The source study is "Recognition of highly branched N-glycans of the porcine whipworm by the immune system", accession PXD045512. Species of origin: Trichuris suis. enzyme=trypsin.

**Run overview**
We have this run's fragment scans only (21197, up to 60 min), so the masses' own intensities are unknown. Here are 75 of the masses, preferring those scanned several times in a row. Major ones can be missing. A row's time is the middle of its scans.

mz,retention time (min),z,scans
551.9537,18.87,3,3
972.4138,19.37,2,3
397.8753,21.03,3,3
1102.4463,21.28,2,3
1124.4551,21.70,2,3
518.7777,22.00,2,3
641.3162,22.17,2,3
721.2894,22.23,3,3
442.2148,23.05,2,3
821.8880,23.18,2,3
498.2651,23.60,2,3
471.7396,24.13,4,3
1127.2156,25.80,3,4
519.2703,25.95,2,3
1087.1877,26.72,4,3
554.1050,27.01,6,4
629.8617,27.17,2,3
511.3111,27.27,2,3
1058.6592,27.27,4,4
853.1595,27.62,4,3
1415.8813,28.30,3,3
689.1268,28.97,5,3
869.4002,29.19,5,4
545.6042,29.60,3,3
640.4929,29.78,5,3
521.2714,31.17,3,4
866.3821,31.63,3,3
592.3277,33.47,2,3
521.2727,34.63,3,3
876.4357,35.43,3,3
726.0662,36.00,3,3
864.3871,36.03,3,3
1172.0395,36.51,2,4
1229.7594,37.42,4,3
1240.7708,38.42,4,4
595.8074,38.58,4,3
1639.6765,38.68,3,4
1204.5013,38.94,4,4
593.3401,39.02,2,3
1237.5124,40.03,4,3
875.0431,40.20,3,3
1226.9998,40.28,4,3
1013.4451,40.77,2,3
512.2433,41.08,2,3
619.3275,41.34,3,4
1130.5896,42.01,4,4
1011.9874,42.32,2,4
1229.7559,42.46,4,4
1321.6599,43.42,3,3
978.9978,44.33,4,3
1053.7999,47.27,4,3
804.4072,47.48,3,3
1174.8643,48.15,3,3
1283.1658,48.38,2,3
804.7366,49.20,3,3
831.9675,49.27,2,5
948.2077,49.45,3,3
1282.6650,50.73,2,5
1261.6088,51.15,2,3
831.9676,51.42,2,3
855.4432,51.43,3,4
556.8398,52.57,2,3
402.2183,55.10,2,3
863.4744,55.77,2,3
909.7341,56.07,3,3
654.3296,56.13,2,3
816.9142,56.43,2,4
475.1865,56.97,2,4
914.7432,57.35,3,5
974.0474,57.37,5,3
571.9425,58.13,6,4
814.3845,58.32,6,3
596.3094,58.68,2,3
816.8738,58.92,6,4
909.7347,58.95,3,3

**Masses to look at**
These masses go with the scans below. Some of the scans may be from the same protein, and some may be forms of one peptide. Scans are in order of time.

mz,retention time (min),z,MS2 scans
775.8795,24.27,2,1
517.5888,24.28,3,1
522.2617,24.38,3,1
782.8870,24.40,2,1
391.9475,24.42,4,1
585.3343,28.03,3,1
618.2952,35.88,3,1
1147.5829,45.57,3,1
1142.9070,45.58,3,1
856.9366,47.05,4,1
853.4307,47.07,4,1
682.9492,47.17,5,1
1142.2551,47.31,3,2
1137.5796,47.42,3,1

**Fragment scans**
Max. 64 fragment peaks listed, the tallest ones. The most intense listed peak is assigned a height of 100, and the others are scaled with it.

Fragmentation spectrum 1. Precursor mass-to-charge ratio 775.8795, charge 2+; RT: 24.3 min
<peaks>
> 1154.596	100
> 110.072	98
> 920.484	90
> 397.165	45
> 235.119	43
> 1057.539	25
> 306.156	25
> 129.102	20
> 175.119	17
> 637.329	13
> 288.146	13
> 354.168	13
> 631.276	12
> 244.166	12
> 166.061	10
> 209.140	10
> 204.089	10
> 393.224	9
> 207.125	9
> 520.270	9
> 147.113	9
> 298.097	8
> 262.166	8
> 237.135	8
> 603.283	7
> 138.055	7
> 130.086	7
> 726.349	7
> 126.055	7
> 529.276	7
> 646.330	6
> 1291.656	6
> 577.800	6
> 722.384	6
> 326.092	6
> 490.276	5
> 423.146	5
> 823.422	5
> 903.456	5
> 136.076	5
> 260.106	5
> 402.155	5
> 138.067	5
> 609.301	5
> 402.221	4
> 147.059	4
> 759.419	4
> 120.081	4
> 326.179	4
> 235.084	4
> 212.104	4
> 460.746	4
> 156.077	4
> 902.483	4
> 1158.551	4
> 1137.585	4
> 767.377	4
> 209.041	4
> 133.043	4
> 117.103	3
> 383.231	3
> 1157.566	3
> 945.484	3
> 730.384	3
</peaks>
Shortlist:
1) VC[Carbamidomethyl]HPHPTLSEAFR (confidence 0.99)
Source protein: Dihydrolipoyl dehydrogenase (M513_06698, A0A085M5K5)
Assigned peaks: 175.119 [y_1 +R], 393.224 [y_3 +AF], 609.301 [y_5 +SE], 722.384 [y_6 +L], 823.422 [y_7 +T], 920.484 [y_8 +P], 460.746 [y_8 2+], 1057.539 [y_9 +H], 529.276 [y_9 2+], 1154.596 [y_10 +P], 577.800 [y_10 2+], 1291.656 [y_11 +H], 646.330 [y_11 2+], 726.349 [y_12 2+ +C[Carbamidomethyl]], 260.106 [b_2 +VC[Carbamidomethyl]], 397.165 [b_3 +H], 631.276 [b_5 +PH], 1158.551 [b_10], 902.483 [y_8-H2O], 903.456 [y_8-NH3], 520.270 [y_9-H2O 2+], 637.329 [y_11-H2O 2+], 603.283 [a_5], 767.377 [p-NH3 2+], 207.125 [int. HP-CO], 235.119 [int. HP], 298.097 [int. C[Carbamidomethyl]H], 110.072 [imm. H], 120.081 [imm. F], 133.043 [imm. C(cam)]

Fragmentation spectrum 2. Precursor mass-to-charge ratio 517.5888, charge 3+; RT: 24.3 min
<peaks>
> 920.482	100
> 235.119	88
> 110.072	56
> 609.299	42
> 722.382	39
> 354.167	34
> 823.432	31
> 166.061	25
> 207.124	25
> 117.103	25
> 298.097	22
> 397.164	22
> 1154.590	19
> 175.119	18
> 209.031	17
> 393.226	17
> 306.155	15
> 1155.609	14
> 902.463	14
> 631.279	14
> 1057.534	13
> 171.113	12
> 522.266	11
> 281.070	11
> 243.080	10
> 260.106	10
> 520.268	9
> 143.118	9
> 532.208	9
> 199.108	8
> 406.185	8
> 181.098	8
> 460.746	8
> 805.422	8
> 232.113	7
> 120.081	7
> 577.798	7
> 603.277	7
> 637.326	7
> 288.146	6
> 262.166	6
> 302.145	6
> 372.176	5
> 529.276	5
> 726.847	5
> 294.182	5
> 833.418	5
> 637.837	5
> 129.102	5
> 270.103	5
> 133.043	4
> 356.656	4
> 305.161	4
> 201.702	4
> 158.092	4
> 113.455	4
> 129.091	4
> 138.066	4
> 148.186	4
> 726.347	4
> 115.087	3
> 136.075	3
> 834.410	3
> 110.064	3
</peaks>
The same neutral mass as scan 1, in a different charge state and at about the same time. Shared peaks include scan 1's y_7, y_8, y_8 2+, y_9, y_9 2+, y_10, y_10 2+ and y_12 2+.
Shortlist:
1) VC[Carbamidomethyl]HPHPTLSEAFR (confidence 0.99)
Source protein: Dihydrolipoyl dehydrogenase (M513_06698, A0A085M5K5)
Assigned peaks: 175.119 [y_1 +R], 393.226 [y_3 +AF], 522.266 [y_4 +E], 609.299 [y_5 +S], 722.382 [y_6 +L], 823.432 [y_7 +T], 920.482 [y_8 +P], 460.746 [y_8 2+], 1057.534 [y_9 +H], 529.276 [y_9 2+], 1154.590 [y_10 +P], 577.798 [y_10 2+], 726.347 [y_12 2+ +C[Carbamidomethyl]H], 260.106 [b_2 +VC[Carbamidomethyl]], 397.164 [b_3 +H], 631.279 [b_5 +PH], 158.092 [y_1-NH3], 305.161 [y_2-NH3], 805.422 [y_7-H2O], 902.463 [y_8-H2O], 520.268 [y_9-H2O 2+], 637.326 [y_11-H2O 2+], 406.185 [b_7-H2O 2+], 232.113 [a_2], 603.277 [a_5], 171.113 [int. PT-CO], 181.098 [int. PT-H2O], 199.108 [int. PT], 207.124 [int. HP-CO], 235.119 [int. HP], 270.103 [int. C[Carbamidomethyl]H-CO], 298.097 [int. C[Carbamidomethyl]H], 372.176 [int. HPH], 532.208 [int. C[Carbamidomethyl]HPH], 110.072 [imm. H], 120.081 [imm. F], 133.043 [imm. C(cam)], 726.847 [y_12 2+ iso1]

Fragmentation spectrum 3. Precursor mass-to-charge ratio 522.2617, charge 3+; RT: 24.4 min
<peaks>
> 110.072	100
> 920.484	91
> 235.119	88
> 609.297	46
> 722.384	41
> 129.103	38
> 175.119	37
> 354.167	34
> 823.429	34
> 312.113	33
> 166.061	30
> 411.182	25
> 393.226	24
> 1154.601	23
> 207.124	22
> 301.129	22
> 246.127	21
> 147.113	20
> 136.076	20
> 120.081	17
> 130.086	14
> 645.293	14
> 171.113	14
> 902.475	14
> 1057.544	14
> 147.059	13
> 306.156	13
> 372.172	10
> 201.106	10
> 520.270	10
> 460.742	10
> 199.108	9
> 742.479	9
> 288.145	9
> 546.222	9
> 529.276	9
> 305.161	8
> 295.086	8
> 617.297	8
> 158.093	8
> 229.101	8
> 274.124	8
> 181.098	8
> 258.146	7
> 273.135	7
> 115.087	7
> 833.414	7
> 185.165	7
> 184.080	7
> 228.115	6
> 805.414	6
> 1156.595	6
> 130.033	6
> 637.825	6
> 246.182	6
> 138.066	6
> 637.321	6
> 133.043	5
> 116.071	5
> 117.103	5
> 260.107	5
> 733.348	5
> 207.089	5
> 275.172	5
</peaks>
Against scan 2, this peptide measures about 14.02 Da heavier. The peaks in common include that scan's y_5, y_6, y_7, y_8, y_8 2+, y_9, y_9 2+ and y_10. Moved by the same mass, divided by the ion's charge: that scan's b_2 to 274.124, b_3 to 411.182, b_5 to 645.293, y_12 2+ to 733.348.
Shortlist:
1) VC[Propionamide]HPHPTLSEAFR (confidence 0.85)
2) none of these (confidence 0.15)
Source protein: Dihydrolipoyl dehydrogenase (M513_06698, A0A085M5K5)
Assigned peaks: 175.119 [y_1 +R], 393.226 [y_3 +AF], 609.297 [y_5 +SE], 722.384 [y_6 +L], 823.429 [y_7 +T], 920.484 [y_8 +P], 460.742 [y_8 2+], 1057.544 [y_9 +H], 529.276 [y_9 2+], 1154.601 [y_10 +P], 733.348 [y_12 2+ +C[Propionamide]H], 274.124 [b_2 +VC[Propionamide]], 411.182 [b_3 +H], 645.293 [b_5 +PH], 158.093 [y_1-NH3], 305.161 [y_2-NH3], 805.414 [y_7-H2O], 902.475 [y_8-H2O], 520.270 [y_9-H2O 2+], 637.321 [y_11-H2O 2+], 637.825 [y_11-NH3 2+], 246.127 [a_2], 617.297 [a_5], 171.113 [int. PT-CO], 181.098 [int. PT-H2O], 199.108 [int. PT], 207.124 [int. HP-CO], 235.119 [int. HP], 312.113 [int. C[Propionamide]H], 546.222 [int. C[Propionamide]HPH], 110.072 [imm. H], 120.081 [imm. F]

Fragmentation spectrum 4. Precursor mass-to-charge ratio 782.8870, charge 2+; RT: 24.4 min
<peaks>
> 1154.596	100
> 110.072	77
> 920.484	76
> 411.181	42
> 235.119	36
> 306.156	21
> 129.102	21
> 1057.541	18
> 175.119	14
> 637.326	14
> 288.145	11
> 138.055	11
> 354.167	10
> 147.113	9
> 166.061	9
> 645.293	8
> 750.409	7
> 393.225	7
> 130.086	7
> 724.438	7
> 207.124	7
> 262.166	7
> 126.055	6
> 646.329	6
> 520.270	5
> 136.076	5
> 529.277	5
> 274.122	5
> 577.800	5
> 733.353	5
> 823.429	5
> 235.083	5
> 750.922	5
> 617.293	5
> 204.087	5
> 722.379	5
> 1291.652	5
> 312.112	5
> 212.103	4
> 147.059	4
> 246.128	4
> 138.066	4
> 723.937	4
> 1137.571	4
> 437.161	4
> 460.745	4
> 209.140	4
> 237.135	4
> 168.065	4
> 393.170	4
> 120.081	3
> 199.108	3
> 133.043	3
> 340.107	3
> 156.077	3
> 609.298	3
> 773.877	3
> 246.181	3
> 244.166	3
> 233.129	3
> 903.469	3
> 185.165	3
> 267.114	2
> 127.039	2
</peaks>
Same neutral mass as scan 3, in a different charge state and at about the same time. The peaks in common include that scan's y_6, y_7, y_8, y_8 2+, y_9, y_9 2+, y_10 and y_12 2+.
Shortlist:
1) VC[Propionamide]HPHPTLSEAFR (confidence 0.90)
Source protein: Dihydrolipoyl dehydrogenase (M513_06698, A0A085M5K5)
Assigned peaks: 175.119 [y_1 +R], 393.225 [y_3 +AF], 609.298 [y_5 +SE], 722.379 [y_6 +L], 823.429 [y_7 +T], 920.484 [y_8 +P], 460.745 [y_8 2+], 1057.541 [y_9 +H], 529.277 [y_9 2+], 1154.596 [y_10 +P], 577.800 [y_10 2+], 1291.652 [y_11 +H], 646.329 [y_11 2+], 733.353 [y_12 2+ +C[Propionamide]], 274.122 [b_2 +VC[Propionamide]], 411.181 [b_3 +H], 645.293 [b_5 +PH], 520.270 [y_9-H2O 2+], 1137.571 [y_10-NH3], 637.326 [y_11-H2O 2+], 393.170 [b_3-H2O], 246.128 [a_2], 617.293 [a_5], 773.877 [p-H2O 2+], 199.108 [int. PT], 207.124 [int. HP-CO], 235.119 [int. HP], 312.112 [int. C[Propionamide]H], 110.072 [imm. H], 120.081 [imm. F]

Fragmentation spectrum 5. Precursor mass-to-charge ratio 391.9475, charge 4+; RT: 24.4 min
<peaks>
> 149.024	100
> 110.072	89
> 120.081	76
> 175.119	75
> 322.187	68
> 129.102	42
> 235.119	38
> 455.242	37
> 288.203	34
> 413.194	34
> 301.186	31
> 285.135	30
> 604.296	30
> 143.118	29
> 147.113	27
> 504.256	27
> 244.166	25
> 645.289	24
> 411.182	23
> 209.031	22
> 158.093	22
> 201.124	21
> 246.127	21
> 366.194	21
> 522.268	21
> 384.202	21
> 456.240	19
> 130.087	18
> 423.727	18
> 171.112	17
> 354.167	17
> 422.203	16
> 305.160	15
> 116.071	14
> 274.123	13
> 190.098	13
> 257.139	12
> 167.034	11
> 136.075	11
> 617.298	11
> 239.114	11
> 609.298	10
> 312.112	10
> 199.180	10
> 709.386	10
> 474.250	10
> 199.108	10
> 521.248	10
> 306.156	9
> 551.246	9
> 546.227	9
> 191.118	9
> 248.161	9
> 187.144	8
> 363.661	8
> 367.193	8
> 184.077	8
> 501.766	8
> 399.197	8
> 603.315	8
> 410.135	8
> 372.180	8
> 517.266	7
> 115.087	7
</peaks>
The same neutral mass as scan 4, at another charge and at about the same time. The peaks in common include scan 4's b_2, b_3, b_5, y_1 and y_5.
Shortlist:
1) VC[Propionamide]HPHPTLSEAFR (confidence 0.70)
2) none of these (confidence 0.30)
Source protein: Dihydrolipoyl dehydrogenase (M513_06698, A0A085M5K5), if the peptide is right
Assigned peaks: 175.119 [y_1 +R], 322.187 [y_2 +F], 522.268 [y_4 +EA], 609.298 [y_5 +S], 274.123 [b_2 +VC[Propionamide]], 411.182 [b_3 +H], 645.289 [b_5 +PH], 422.203 [b_7 2+ +PT], 158.093 [y_1-NH3], 305.160 [y_2-NH3], 504.256 [y_4-H2O], 413.194 [b_7-H2O 2+], 246.127 [a_2], 617.298 [a_5], 372.180 [int. HPH], 546.227 [int. C[Propionamide]HPH], 110.072 [imm. H], 120.081 [imm. F]

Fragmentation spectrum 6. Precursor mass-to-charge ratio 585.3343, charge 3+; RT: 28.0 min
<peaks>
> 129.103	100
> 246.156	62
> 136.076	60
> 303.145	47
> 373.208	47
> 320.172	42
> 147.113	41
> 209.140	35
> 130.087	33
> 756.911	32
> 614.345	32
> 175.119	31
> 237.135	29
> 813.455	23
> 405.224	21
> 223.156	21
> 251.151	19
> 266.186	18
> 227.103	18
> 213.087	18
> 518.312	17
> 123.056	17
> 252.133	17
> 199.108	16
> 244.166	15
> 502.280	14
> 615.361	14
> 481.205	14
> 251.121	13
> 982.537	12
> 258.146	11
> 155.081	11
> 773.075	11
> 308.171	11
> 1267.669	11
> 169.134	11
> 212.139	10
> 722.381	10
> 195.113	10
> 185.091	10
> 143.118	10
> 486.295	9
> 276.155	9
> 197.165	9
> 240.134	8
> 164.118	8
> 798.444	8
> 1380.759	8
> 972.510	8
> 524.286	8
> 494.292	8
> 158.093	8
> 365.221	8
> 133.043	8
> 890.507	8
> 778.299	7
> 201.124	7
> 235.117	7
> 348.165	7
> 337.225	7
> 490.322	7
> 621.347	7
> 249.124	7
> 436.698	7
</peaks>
Shortlist:
1) KLGIDVRPNTSIVDAR (confidence 0.90)
Source protein: Apoptosis-inducing factor 1, mitochondrial (M513_05759, A0A085M7T2)
Assigned peaks: 175.119 [y_1 +R], 246.156 [y_2 +A], 972.510 [y_9], 614.345 [y_11 2+ +VR], 756.911 [y_14 2+ +GID], 813.455 [y_15 2+ +L], 158.093 [y_1-NH3]

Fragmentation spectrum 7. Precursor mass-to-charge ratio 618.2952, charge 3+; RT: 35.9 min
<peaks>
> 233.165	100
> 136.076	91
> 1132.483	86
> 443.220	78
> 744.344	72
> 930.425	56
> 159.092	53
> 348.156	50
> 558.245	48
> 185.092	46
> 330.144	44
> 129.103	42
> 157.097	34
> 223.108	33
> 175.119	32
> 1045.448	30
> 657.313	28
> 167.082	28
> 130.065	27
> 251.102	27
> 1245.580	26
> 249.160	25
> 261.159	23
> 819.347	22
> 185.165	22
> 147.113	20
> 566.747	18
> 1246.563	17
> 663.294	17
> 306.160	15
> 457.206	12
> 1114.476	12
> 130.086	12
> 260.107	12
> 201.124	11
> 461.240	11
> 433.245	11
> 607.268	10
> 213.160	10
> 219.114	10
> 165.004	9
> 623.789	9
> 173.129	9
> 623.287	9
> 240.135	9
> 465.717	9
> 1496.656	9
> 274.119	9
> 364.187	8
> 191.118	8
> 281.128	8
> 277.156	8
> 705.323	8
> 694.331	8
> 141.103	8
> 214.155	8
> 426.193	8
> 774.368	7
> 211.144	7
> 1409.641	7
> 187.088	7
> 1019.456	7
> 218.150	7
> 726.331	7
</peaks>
Shortlist:
1) FLPSYLSDWSVDHMR (confidence 0.99)
Source protein: Apoptosis-inducing factor 1, mitochondrial (M513_05759, A0A085M7T2)
Assigned peaks: 175.119 [y_1 +R], 306.160 [y_2 +M], 443.220 [y_3 +H], 558.245 [y_4 +D], 657.313 [y_5 +V], 744.344 [y_6 +S], 930.425 [y_7 +W], 465.717 [y_7 2+], 1045.448 [y_8 +D], 1132.483 [y_9 +S], 566.747 [y_9 2+], 1245.580 [y_10 +L], 623.287 [y_10 2+], 261.159 [b_2 +FL], 774.368 [b_13 2+], 426.193 [y_3-NH3], 726.331 [y_6-H2O], 457.206 [y_7-NH3 2+], 1114.476 [y_9-H2O], 233.165 [a_2], 157.097 [int. PS-CO], 167.082 [int. PS-H2O], 173.129 [int. LS-CO], 185.092 [int. PS], 201.124 [int. LS], 211.144 [int. LP], 223.108 [int. SY-CO], 249.160 [int. YL-CO], 251.102 [int. SY], 274.119 [int. WS], 277.156 [int. YL], 330.144 [int. PSY-H2O], 348.156 [int. PSY], 364.187 [int. SYL], 461.240 [int. LPSY], 663.294 [int. PSYLSD], 136.076 [imm. Y], 159.092 [imm. W], 623.789 [y_10 2+ iso1]

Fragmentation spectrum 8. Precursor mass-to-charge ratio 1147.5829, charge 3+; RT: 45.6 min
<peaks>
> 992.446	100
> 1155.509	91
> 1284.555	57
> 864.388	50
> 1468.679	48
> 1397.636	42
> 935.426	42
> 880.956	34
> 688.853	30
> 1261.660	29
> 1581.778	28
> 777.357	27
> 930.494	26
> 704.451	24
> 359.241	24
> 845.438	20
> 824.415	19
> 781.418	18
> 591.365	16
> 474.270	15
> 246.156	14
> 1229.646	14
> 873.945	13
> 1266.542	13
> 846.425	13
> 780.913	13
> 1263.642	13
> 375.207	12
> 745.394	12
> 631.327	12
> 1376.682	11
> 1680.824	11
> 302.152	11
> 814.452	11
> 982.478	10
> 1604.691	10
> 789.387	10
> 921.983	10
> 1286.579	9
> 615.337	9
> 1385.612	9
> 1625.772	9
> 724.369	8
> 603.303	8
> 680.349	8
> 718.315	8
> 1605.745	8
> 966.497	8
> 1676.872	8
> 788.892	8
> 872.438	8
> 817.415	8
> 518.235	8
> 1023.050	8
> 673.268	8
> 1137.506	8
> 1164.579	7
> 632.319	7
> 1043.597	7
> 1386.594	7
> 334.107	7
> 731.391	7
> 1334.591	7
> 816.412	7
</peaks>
Shortlist:
1) ILGAHVIGPNAGEM[Oxidation]IAEAVIALEYGASC[Propionamide]EDIAR (confidence 0.90)
Source protein: Dihydrolipoyl dehydrogenase (M513_06698, A0A085M5K5)
Assigned peaks: 246.156 [y_2 +AR], 359.241 [y_3 +I], 474.270 [y_4 +D], 603.303 [y_5 +E], 777.357 [y_6 +C[Propionamide]], 864.388 [y_7 +S], 935.426 [y_8 +A], 992.446 [y_9 +G], 1155.509 [y_10 +Y], 1284.555 [y_11 +E], 1397.636 [y_12 +L], 1468.679 [y_13 +A], 1581.778 [y_14 +I], 1680.824 [y_15 +V], 591.365 [b_6], 704.451 [b_7 +I], 1043.597 [b_11], 615.337 [b_13 2+ +GE], 688.853 [b_14 2+ +M[Oxidation]], 745.394 [b_15 2+ +I], 780.913 [b_16 2+ +A], 845.438 [b_17 2+ +E], 880.956 [b_18 2+ +A], 930.494 [b_19 2+ +V], 1137.506 [y_10-H2O], 1266.542 [y_11-H2O], 680.349 [b_14-NH3 2+], 872.438 [b_18-NH3 2+], 921.983 [b_19-NH3 2+], 334.107 [int. GEM[Oxidation]], 781.418 [b_16 2+ iso1]

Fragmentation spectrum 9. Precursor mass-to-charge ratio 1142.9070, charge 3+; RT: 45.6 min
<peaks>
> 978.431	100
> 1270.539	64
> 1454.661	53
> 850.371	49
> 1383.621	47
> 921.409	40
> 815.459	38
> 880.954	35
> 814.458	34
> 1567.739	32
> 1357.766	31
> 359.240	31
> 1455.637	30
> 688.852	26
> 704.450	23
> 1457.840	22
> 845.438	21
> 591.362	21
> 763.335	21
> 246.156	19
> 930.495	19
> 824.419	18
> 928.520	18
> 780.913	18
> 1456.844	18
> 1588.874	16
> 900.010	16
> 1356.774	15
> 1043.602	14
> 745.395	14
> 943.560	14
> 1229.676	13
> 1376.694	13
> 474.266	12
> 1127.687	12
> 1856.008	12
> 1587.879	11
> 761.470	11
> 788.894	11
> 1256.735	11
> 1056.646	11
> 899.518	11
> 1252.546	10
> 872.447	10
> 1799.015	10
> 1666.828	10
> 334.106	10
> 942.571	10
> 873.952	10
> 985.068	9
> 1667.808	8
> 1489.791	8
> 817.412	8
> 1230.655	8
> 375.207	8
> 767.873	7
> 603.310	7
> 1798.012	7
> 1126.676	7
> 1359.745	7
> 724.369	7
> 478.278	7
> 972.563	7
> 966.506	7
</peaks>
Against scan 8, this peptide measures about 14.03 Da lighter. Recurring here: that scan's b_16 2+, b_17 2+, b_18 2+, b_19 2+, y_2, y_3, y_4 and y_5. Shifted by that mass: that scan's y_6 to 763.335, y_7 to 850.371, y_8 to 921.409, y_9 to 978.431, y_11 to 1270.539.
Shortlist:
1) ILGAHVIGPNAGEM[Oxidation]IAEAVIALEYGASC[Carbamidomethyl]EDIAR (confidence 0.99)
Source protein: Dihydrolipoyl dehydrogenase (M513_06698, A0A085M5K5)
Assigned peaks: 246.156 [y_2 +AR], 359.240 [y_3 +I], 474.266 [y_4 +D], 603.310 [y_5 +E], 763.335 [y_6 +C[Carbamidomethyl]], 850.371 [y_7 +S], 921.409 [y_8 +A], 978.431 [y_9 +G], 1270.539 [y_11 +EY], 1383.621 [y_12 +L], 1454.661 [y_13 +A], 1567.739 [y_14 +I], 1666.828 [y_15 +V], 591.362 [b_6], 704.450 [b_7 +I], 761.470 [b_8 +G], 972.563 [b_10 +PN], 1043.602 [b_11 +A], 1229.676 [b_13 +GE], 1376.694 [b_14 +M[Oxidation]], 688.852 [b_14 2+], 1489.791 [b_15 +I], 745.395 [b_15 2+], 780.913 [b_16 2+ +A], 845.438 [b_17 2+ +E], 880.954 [b_18 2+ +A], 930.495 [b_19 2+ +V], 478.278 [b_10-NH3 2+], 872.447 [b_18-NH3 2+], 334.106 [int. GEM[Oxidation]]

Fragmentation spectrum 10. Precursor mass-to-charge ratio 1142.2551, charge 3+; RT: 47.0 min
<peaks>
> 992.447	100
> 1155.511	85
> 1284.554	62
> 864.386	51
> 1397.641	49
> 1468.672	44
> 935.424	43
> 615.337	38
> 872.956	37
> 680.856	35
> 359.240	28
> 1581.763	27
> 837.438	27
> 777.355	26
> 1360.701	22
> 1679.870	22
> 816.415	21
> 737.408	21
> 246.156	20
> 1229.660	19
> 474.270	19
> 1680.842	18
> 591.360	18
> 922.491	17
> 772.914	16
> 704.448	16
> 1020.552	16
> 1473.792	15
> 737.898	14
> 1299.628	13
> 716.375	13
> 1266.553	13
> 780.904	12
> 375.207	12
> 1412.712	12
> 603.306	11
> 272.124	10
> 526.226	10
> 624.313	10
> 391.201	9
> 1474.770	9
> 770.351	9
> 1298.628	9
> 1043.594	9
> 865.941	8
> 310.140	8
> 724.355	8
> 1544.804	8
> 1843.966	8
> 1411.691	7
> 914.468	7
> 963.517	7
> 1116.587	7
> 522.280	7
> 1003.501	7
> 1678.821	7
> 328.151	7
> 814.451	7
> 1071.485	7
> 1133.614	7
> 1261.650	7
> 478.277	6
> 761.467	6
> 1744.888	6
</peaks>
Relative to scan 8, the neutral mass is about 15.98 Da lighter. Shared peaks include scan 8's y_8, y_9, y_10, y_11, y_12, y_13, y_14 and y_15. Shifted by that mass, divided by the ion's charge: that scan's b_14 2+ to 680.856, b_15 2+ to 737.408, b_16 2+ to 772.914, b_17 2+ to 837.438, b_18 2+ to 872.956.
Shortlist:
1) ILGAHVIGPNAGEMIAEAVIALEYGASC[Propionamide]EDIAR (confidence 0.90)
Source protein: Dihydrolipoyl dehydrogenase (M513_06698, A0A085M5K5)
Assigned peaks: 246.156 [y_2 +AR], 359.240 [y_3 +I], 474.270 [y_4 +D], 603.306 [y_5 +E], 777.355 [y_6 +C[Propionamide]], 864.386 [y_7 +S], 935.424 [y_8 +A], 992.447 [y_9 +G], 1155.511 [y_10 +Y], 1284.554 [y_11 +E], 1397.641 [y_12 +L], 1468.672 [y_13 +A], 1581.763 [y_14 +I], 1680.842 [y_15 +V], 591.360 [b_6], 704.448 [b_7 +I], 761.467 [b_8 +G], 1043.594 [b_11 +PNA], 1229.660 [b_13 +GE], 615.337 [b_13 2+], 1360.701 [b_14 +M], 680.856 [b_14 2+], 1473.792 [b_15 +I], 737.408 [b_15 2+], 772.914 [b_16 2+ +A], 837.438 [b_17 2+ +E], 1744.888 [b_18 +A], 872.956 [b_18 2+], 1843.966 [b_19 +V], 922.491 [b_19 2+], 1266.553 [y_11-H2O], 478.277 [b_10-NH3 2+], 272.124 [int. AEA]

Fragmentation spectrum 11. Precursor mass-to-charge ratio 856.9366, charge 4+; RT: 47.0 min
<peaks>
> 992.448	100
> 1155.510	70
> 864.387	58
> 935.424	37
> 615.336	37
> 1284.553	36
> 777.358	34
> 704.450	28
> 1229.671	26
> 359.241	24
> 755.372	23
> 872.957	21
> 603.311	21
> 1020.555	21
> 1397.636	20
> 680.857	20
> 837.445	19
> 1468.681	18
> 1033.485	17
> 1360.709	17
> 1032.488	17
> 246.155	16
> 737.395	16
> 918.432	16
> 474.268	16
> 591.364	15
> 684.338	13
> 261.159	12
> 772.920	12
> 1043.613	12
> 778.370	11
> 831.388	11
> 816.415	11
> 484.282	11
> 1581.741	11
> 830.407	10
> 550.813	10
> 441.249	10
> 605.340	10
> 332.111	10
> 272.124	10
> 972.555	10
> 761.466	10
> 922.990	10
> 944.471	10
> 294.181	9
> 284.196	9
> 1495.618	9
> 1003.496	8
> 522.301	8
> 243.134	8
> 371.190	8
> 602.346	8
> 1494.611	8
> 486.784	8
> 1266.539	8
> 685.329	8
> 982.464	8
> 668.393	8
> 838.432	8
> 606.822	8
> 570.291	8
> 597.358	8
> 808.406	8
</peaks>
Same neutral mass as scan 10, at another charge and at about the same time. The peaks in common include that scan's y_7, y_8, y_9, y_10, y_11, y_12, y_13 and y_14.
Shortlist:
1) ILGAHVIGPNAGEMIAEAVIALEYGASC[Propionamide]EDIAR (confidence 0.90)
Source protein: Dihydrolipoyl dehydrogenase (M513_06698, A0A085M5K5)
Assigned peaks: 246.155 [y_2 +AR], 359.241 [y_3 +I], 474.268 [y_4 +D], 603.311 [y_5 +E], 777.358 [y_6 +C[Propionamide]], 864.387 [y_7 +S], 935.424 [y_8 +A], 992.448 [y_9 +G], 1155.510 [y_10 +Y], 1284.553 [y_11 +E], 1397.636 [y_12 +L], 1468.681 [y_13 +A], 1581.741 [y_14 +I], 284.196 [b_3 +ILG], 591.364 [b_6 +AHV], 704.450 [b_7 +I], 761.466 [b_8 +G], 972.555 [b_10 +PN], 486.784 [b_10 2+], 1043.613 [b_11 +A], 522.301 [b_11 2+], 550.813 [b_12 2+ +G], 1229.671 [b_13 +E], 615.336 [b_13 2+], 1360.709 [b_14 +M], 680.857 [b_14 2+], 737.395 [b_15 2+ +I], 772.920 [b_16 2+ +A], 837.445 [b_17 2+ +E], 872.957 [b_18 2+ +A], 1266.539 [y_11-H2O], 606.822 [b_13-NH3 2+], 243.134 [int. LE], 272.124 [int. AEA], 371.190 [int. AEAV]

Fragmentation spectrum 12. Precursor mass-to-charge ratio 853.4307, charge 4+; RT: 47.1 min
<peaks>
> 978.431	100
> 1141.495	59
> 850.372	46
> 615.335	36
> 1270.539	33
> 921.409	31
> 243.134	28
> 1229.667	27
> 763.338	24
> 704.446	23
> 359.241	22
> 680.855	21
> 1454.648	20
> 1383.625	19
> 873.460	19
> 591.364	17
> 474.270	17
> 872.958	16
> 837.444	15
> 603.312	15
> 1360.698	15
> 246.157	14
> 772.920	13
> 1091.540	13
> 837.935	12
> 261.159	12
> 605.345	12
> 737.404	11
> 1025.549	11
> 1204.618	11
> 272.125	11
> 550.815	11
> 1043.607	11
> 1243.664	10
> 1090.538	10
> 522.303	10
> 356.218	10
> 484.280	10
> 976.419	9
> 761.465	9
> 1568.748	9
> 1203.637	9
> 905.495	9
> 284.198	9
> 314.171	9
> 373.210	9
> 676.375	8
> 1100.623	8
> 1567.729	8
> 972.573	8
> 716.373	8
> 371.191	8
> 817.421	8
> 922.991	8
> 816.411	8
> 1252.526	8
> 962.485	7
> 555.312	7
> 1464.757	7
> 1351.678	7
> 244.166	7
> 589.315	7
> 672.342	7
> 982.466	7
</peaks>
Relative to scan 11, the neutral mass is about 14.02 Da lighter. Recurring here: that scan's b_15 2+, b_16 2+, b_17 2+, b_18 2+, y_2, y_3, y_4 and y_5. Moved by the same mass: that scan's y_6 to 763.338, y_7 to 850.372, y_8 to 921.409, y_9 to 978.431, y_10 to 1141.495.
Shortlist:
1) ILGAHVIGPNAGEMIAEAVIALEYGASC[Carbamidomethyl]EDIAR (confidence 0.99)
Source protein: Dihydrolipoyl dehydrogenase (M513_06698, A0A085M5K5)
Assigned peaks: 246.157 [y_2 +AR], 359.241 [y_3 +I], 474.270 [y_4 +D], 603.312 [y_5 +E], 763.338 [y_6 +C[Carbamidomethyl]], 850.372 [y_7 +S], 921.409 [y_8 +A], 978.431 [y_9 +G], 1141.495 [y_10 +Y], 1270.539 [y_11 +E], 1383.625 [y_12 +L], 1454.648 [y_13 +A], 1567.729 [y_14 +I], 1091.540 [y_20 2+], 284.198 [b_3 +ILG], 591.364 [b_6 +AHV], 704.446 [b_7 +I], 761.465 [b_8 +G], 972.573 [b_10 +PN], 1043.607 [b_11 +A], 522.303 [b_11 2+], 1100.623 [b_12 +G], 550.815 [b_12 2+], 1229.667 [b_13 +E], 615.335 [b_13 2+], 1360.698 [b_14 +M], 680.855 [b_14 2+], 737.404 [b_15 2+ +I], 772.920 [b_16 2+ +A], 837.444 [b_17 2+ +E], 872.958 [b_18 2+ +A], 1252.526 [y_11-H2O], 672.342 [b_14-NH3 2+], 243.134 [int. LE], 272.125 [int. AEA], 314.171 [int. IAE], 371.191 [int. AEAV], 873.460 [b_18 2+ iso1]

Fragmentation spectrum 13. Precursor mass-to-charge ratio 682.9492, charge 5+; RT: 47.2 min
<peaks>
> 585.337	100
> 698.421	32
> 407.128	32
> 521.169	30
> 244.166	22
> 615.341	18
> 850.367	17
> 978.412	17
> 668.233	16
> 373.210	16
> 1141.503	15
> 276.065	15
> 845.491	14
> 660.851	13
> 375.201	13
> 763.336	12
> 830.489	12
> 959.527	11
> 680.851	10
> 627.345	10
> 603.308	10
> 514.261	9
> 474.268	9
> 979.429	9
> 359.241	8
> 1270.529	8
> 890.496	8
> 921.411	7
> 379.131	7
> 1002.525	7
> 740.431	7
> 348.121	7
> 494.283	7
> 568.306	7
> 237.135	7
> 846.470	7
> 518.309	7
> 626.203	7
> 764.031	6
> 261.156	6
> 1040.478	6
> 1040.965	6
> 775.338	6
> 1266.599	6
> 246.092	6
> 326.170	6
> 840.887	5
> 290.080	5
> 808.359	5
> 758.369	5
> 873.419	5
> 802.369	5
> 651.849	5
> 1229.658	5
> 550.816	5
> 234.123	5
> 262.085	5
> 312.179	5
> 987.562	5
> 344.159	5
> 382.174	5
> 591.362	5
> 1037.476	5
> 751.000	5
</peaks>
The same neutral mass as scan 12, at another charge and at about the same time. Recurring here: that scan's y_4, y_5, y_6, y_7, y_8, y_9, y_10 and y_11.
Shortlist:
1) ILGAHVIGPNAGEMIAEAVIALEYGASC[Carbamidomethyl]EDIAR (confidence 0.90)
Source protein: Dihydrolipoyl dehydrogenase (M513_06698, A0A085M5K5)
Assigned peaks: 359.241 [y_3 +IAR], 474.268 [y_4 +D], 603.308 [y_5 +E], 763.336 [y_6 +C[Carbamidomethyl]], 382.174 [y_6 2+], 850.367 [y_7 +S], 921.411 [y_8 +A], 978.412 [y_9 +G], 1141.503 [y_10 +Y], 1270.529 [y_11 +E], 591.362 [b_6], 550.816 [b_12 2+], 1229.658 [b_13 +E], 615.341 [b_13 2+], 680.851 [b_14 2+ +M]

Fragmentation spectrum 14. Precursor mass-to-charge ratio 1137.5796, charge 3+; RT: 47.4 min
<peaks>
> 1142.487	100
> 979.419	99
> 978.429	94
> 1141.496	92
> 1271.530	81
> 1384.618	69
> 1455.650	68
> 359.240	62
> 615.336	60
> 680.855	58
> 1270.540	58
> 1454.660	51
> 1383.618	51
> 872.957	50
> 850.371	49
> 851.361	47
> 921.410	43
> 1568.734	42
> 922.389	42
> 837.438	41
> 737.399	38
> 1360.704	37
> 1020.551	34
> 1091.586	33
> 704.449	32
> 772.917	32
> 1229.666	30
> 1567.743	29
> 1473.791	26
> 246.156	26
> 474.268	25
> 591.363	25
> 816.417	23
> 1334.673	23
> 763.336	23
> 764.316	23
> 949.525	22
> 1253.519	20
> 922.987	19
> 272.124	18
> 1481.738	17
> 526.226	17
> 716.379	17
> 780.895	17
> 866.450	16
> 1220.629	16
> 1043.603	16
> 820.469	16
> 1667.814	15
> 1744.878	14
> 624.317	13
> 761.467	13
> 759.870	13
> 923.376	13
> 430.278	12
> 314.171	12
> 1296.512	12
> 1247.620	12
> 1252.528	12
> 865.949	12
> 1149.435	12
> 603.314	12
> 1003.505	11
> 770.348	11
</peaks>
The same neutral mass as scan 13, at another charge and at about the same time. The peaks in common include scan 13's y_4, y_5, y_6, y_7, y_8, y_9, y_10 and y_11.
Shortlist:
1) ILGAHVIGPNAGEMIAEAVIALEYGASC[Carbamidomethyl]EDIAR (confidence 0.99)
Source protein: Dihydrolipoyl dehydrogenase (M513_06698, A0A085M5K5)
Assigned peaks: 246.156 [y_2 +AR], 359.240 [y_3 +I], 474.268 [y_4 +D], 603.314 [y_5 +E], 763.336 [y_6 +C[Carbamidomethyl]], 850.371 [y_7 +S], 921.410 [y_8 +A], 978.429 [y_9 +G], 1141.496 [y_10 +Y], 1270.540 [y_11 +E], 1383.618 [y_12 +L], 1454.660 [y_13 +A], 1567.743 [y_14 +I], 591.363 [b_6], 704.449 [b_7 +I], 761.467 [b_8 +G], 1043.603 [b_11 +PNA], 1229.666 [b_13 +GE], 615.336 [b_13 2+], 1360.704 [b_14 +M], 680.855 [b_14 2+], 1473.791 [b_15 +I], 737.399 [b_15 2+], 772.917 [b_16 2+ +A], 837.438 [b_17 2+ +E], 872.957 [b_18 2+ +A], 1252.528 [y_11-H2O], 1253.519 [y_11-NH3], 272.124 [int. AEA], 314.171 [int. IAE], 1384.618 [y_12 iso1], 1568.734 [y_14 iso1]

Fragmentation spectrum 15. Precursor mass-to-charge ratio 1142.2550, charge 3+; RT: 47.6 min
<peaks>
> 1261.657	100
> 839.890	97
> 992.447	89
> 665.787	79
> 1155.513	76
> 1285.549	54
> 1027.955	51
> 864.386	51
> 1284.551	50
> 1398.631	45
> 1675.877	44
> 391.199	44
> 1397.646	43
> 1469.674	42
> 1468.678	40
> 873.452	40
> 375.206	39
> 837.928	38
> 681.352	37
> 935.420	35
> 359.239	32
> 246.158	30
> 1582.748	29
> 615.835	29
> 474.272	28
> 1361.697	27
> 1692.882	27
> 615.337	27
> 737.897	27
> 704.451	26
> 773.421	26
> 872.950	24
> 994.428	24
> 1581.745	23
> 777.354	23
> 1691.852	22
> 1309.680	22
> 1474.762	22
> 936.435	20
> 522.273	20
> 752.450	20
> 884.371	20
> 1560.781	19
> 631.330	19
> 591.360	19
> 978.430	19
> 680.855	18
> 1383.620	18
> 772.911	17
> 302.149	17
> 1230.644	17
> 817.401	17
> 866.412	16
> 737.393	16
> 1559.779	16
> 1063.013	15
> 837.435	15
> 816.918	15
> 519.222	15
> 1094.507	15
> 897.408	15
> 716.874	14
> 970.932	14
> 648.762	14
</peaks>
The same precursor as scan 10. The peaks in common include scan 10's y_7, y_8, y_9, y_10, y_11, y_12, y_13 and y_14.
Shortlist:
1) ILGAHVIGPNAGEMIAEAVIALEYGASC[Propionamide]EDIAR (confidence 0.70)
2) none of these (confidence 0.30)
Source protein: Dihydrolipoyl dehydrogenase (M513_06698, A0A085M5K5), if the peptide is right
Assigned peaks: 246.158 [y_2 +AR], 359.239 [y_3 +I], 474.272 [y_4 +D], 777.354 [y_6 +C[Propionamide]E], 864.386 [y_7 +S], 935.420 [y_8 +A], 992.447 [y_9 +G], 1155.513 [y_10 +Y], 1284.551 [y_11 +E], 1397.646 [y_12 +L], 1468.678 [y_13 +A], 1581.745 [y_14 +I], 591.360 [b_6], 704.451 [b_7 +I], 615.337 [b_13 2+], 680.855 [b_14 2+ +M], 737.393 [b_15 2+ +I], 772.911 [b_16 2+ +A], 837.435 [b_17 2+ +E], 872.950 [b_18 2+ +A], 615.835 [b_13 2+ iso1], 737.897 [b_15 2+ iso1], 873.452 [b_18 2+ iso1], 1285.549 [y_11 iso1], 1469.674 [y_13 iso1], 1582.748 [y_14 iso1]

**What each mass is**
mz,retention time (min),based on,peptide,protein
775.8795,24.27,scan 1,VC[Carbamidomethyl]HPHPTLSEAFR,Dihydrolipoyl dehydrogenase (A0A085M5K5)
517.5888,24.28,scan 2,VC[Carbamidomethyl]HPHPTLSEAFR,Dihydrolipoyl dehydrogenase (A0A085M5K5)
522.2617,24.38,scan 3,VC[Propionamide]HPHPTLSEAFR,Dihydrolipoyl dehydrogenase (A0A085M5K5)
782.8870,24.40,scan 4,VC[Propionamide]HPHPTLSEAFR,Dihydrolipoyl dehydrogenase (A0A085M5K5)
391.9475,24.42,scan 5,VC[Propionamide]HPHPTLSEAFR (uncertain),"Dihydrolipoyl dehydrogenase (A0A085M5K5), if the peptide is right"
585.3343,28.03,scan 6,KLGIDVRPNTSIVDAR,"Apoptosis-inducing factor 1, mitochondrial (A0A085M7T2)"
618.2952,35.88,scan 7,FLPSYLSDWSVDHMR,"Apoptosis-inducing factor 1, mitochondrial (A0A085M7T2)"
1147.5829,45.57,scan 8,ILGAHVIGPNAGEM[Oxidation]IAEAVIALEYGASC[Propionamide]EDIAR,Dihydrolipoyl dehydrogenase (A0A085M5K5)
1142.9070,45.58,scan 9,ILGAHVIGPNAGEM[Oxidation]IAEAVIALEYGASC[Carbamidomethyl]EDIAR,Dihydrolipoyl dehydrogenase (A0A085M5K5)
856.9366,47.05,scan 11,ILGAHVIGPNAGEMIAEAVIALEYGASC[Propionamide]EDIAR,Dihydrolipoyl dehydrogenase (A0A085M5K5)
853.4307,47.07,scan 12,ILGAHVIGPNAGEMIAEAVIALEYGASC[Carbamidomethyl]EDIAR,Dihydrolipoyl dehydrogenase (A0A085M5K5)
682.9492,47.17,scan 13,ILGAHVIGPNAGEMIAEAVIALEYGASC[Carbamidomethyl]EDIAR,Dihydrolipoyl dehydrogenase (A0A085M5K5)
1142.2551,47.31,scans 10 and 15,ILGAHVIGPNAGEMIAEAVIALEYGASC[Propionamide]EDIAR,Dihydrolipoyl dehydrogenase (A0A085M5K5)
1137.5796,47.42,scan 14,ILGAHVIGPNAGEMIAEAVIALEYGASC[Carbamidomethyl]EDIAR,Dihydrolipoyl dehydrogenase (A0A085M5K5)

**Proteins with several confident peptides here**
- Scans 1, 2, 3, 4, 8, 9, 10, 11, 12, 13 and 14: 2 peptides of Dihydrolipoyl dehydrogenase (M513_06698, A0A085M5K5). These scans cover residues 441-486 of its 501 residues. Scans 5 and 15 may belong here too.
- Scans 6 and 7: 2 peptides of Apoptosis-inducing factor 1, mitochondrial (M513_05759, A0A085M7T2). These scans cover residues 444-474 of its 693 residues.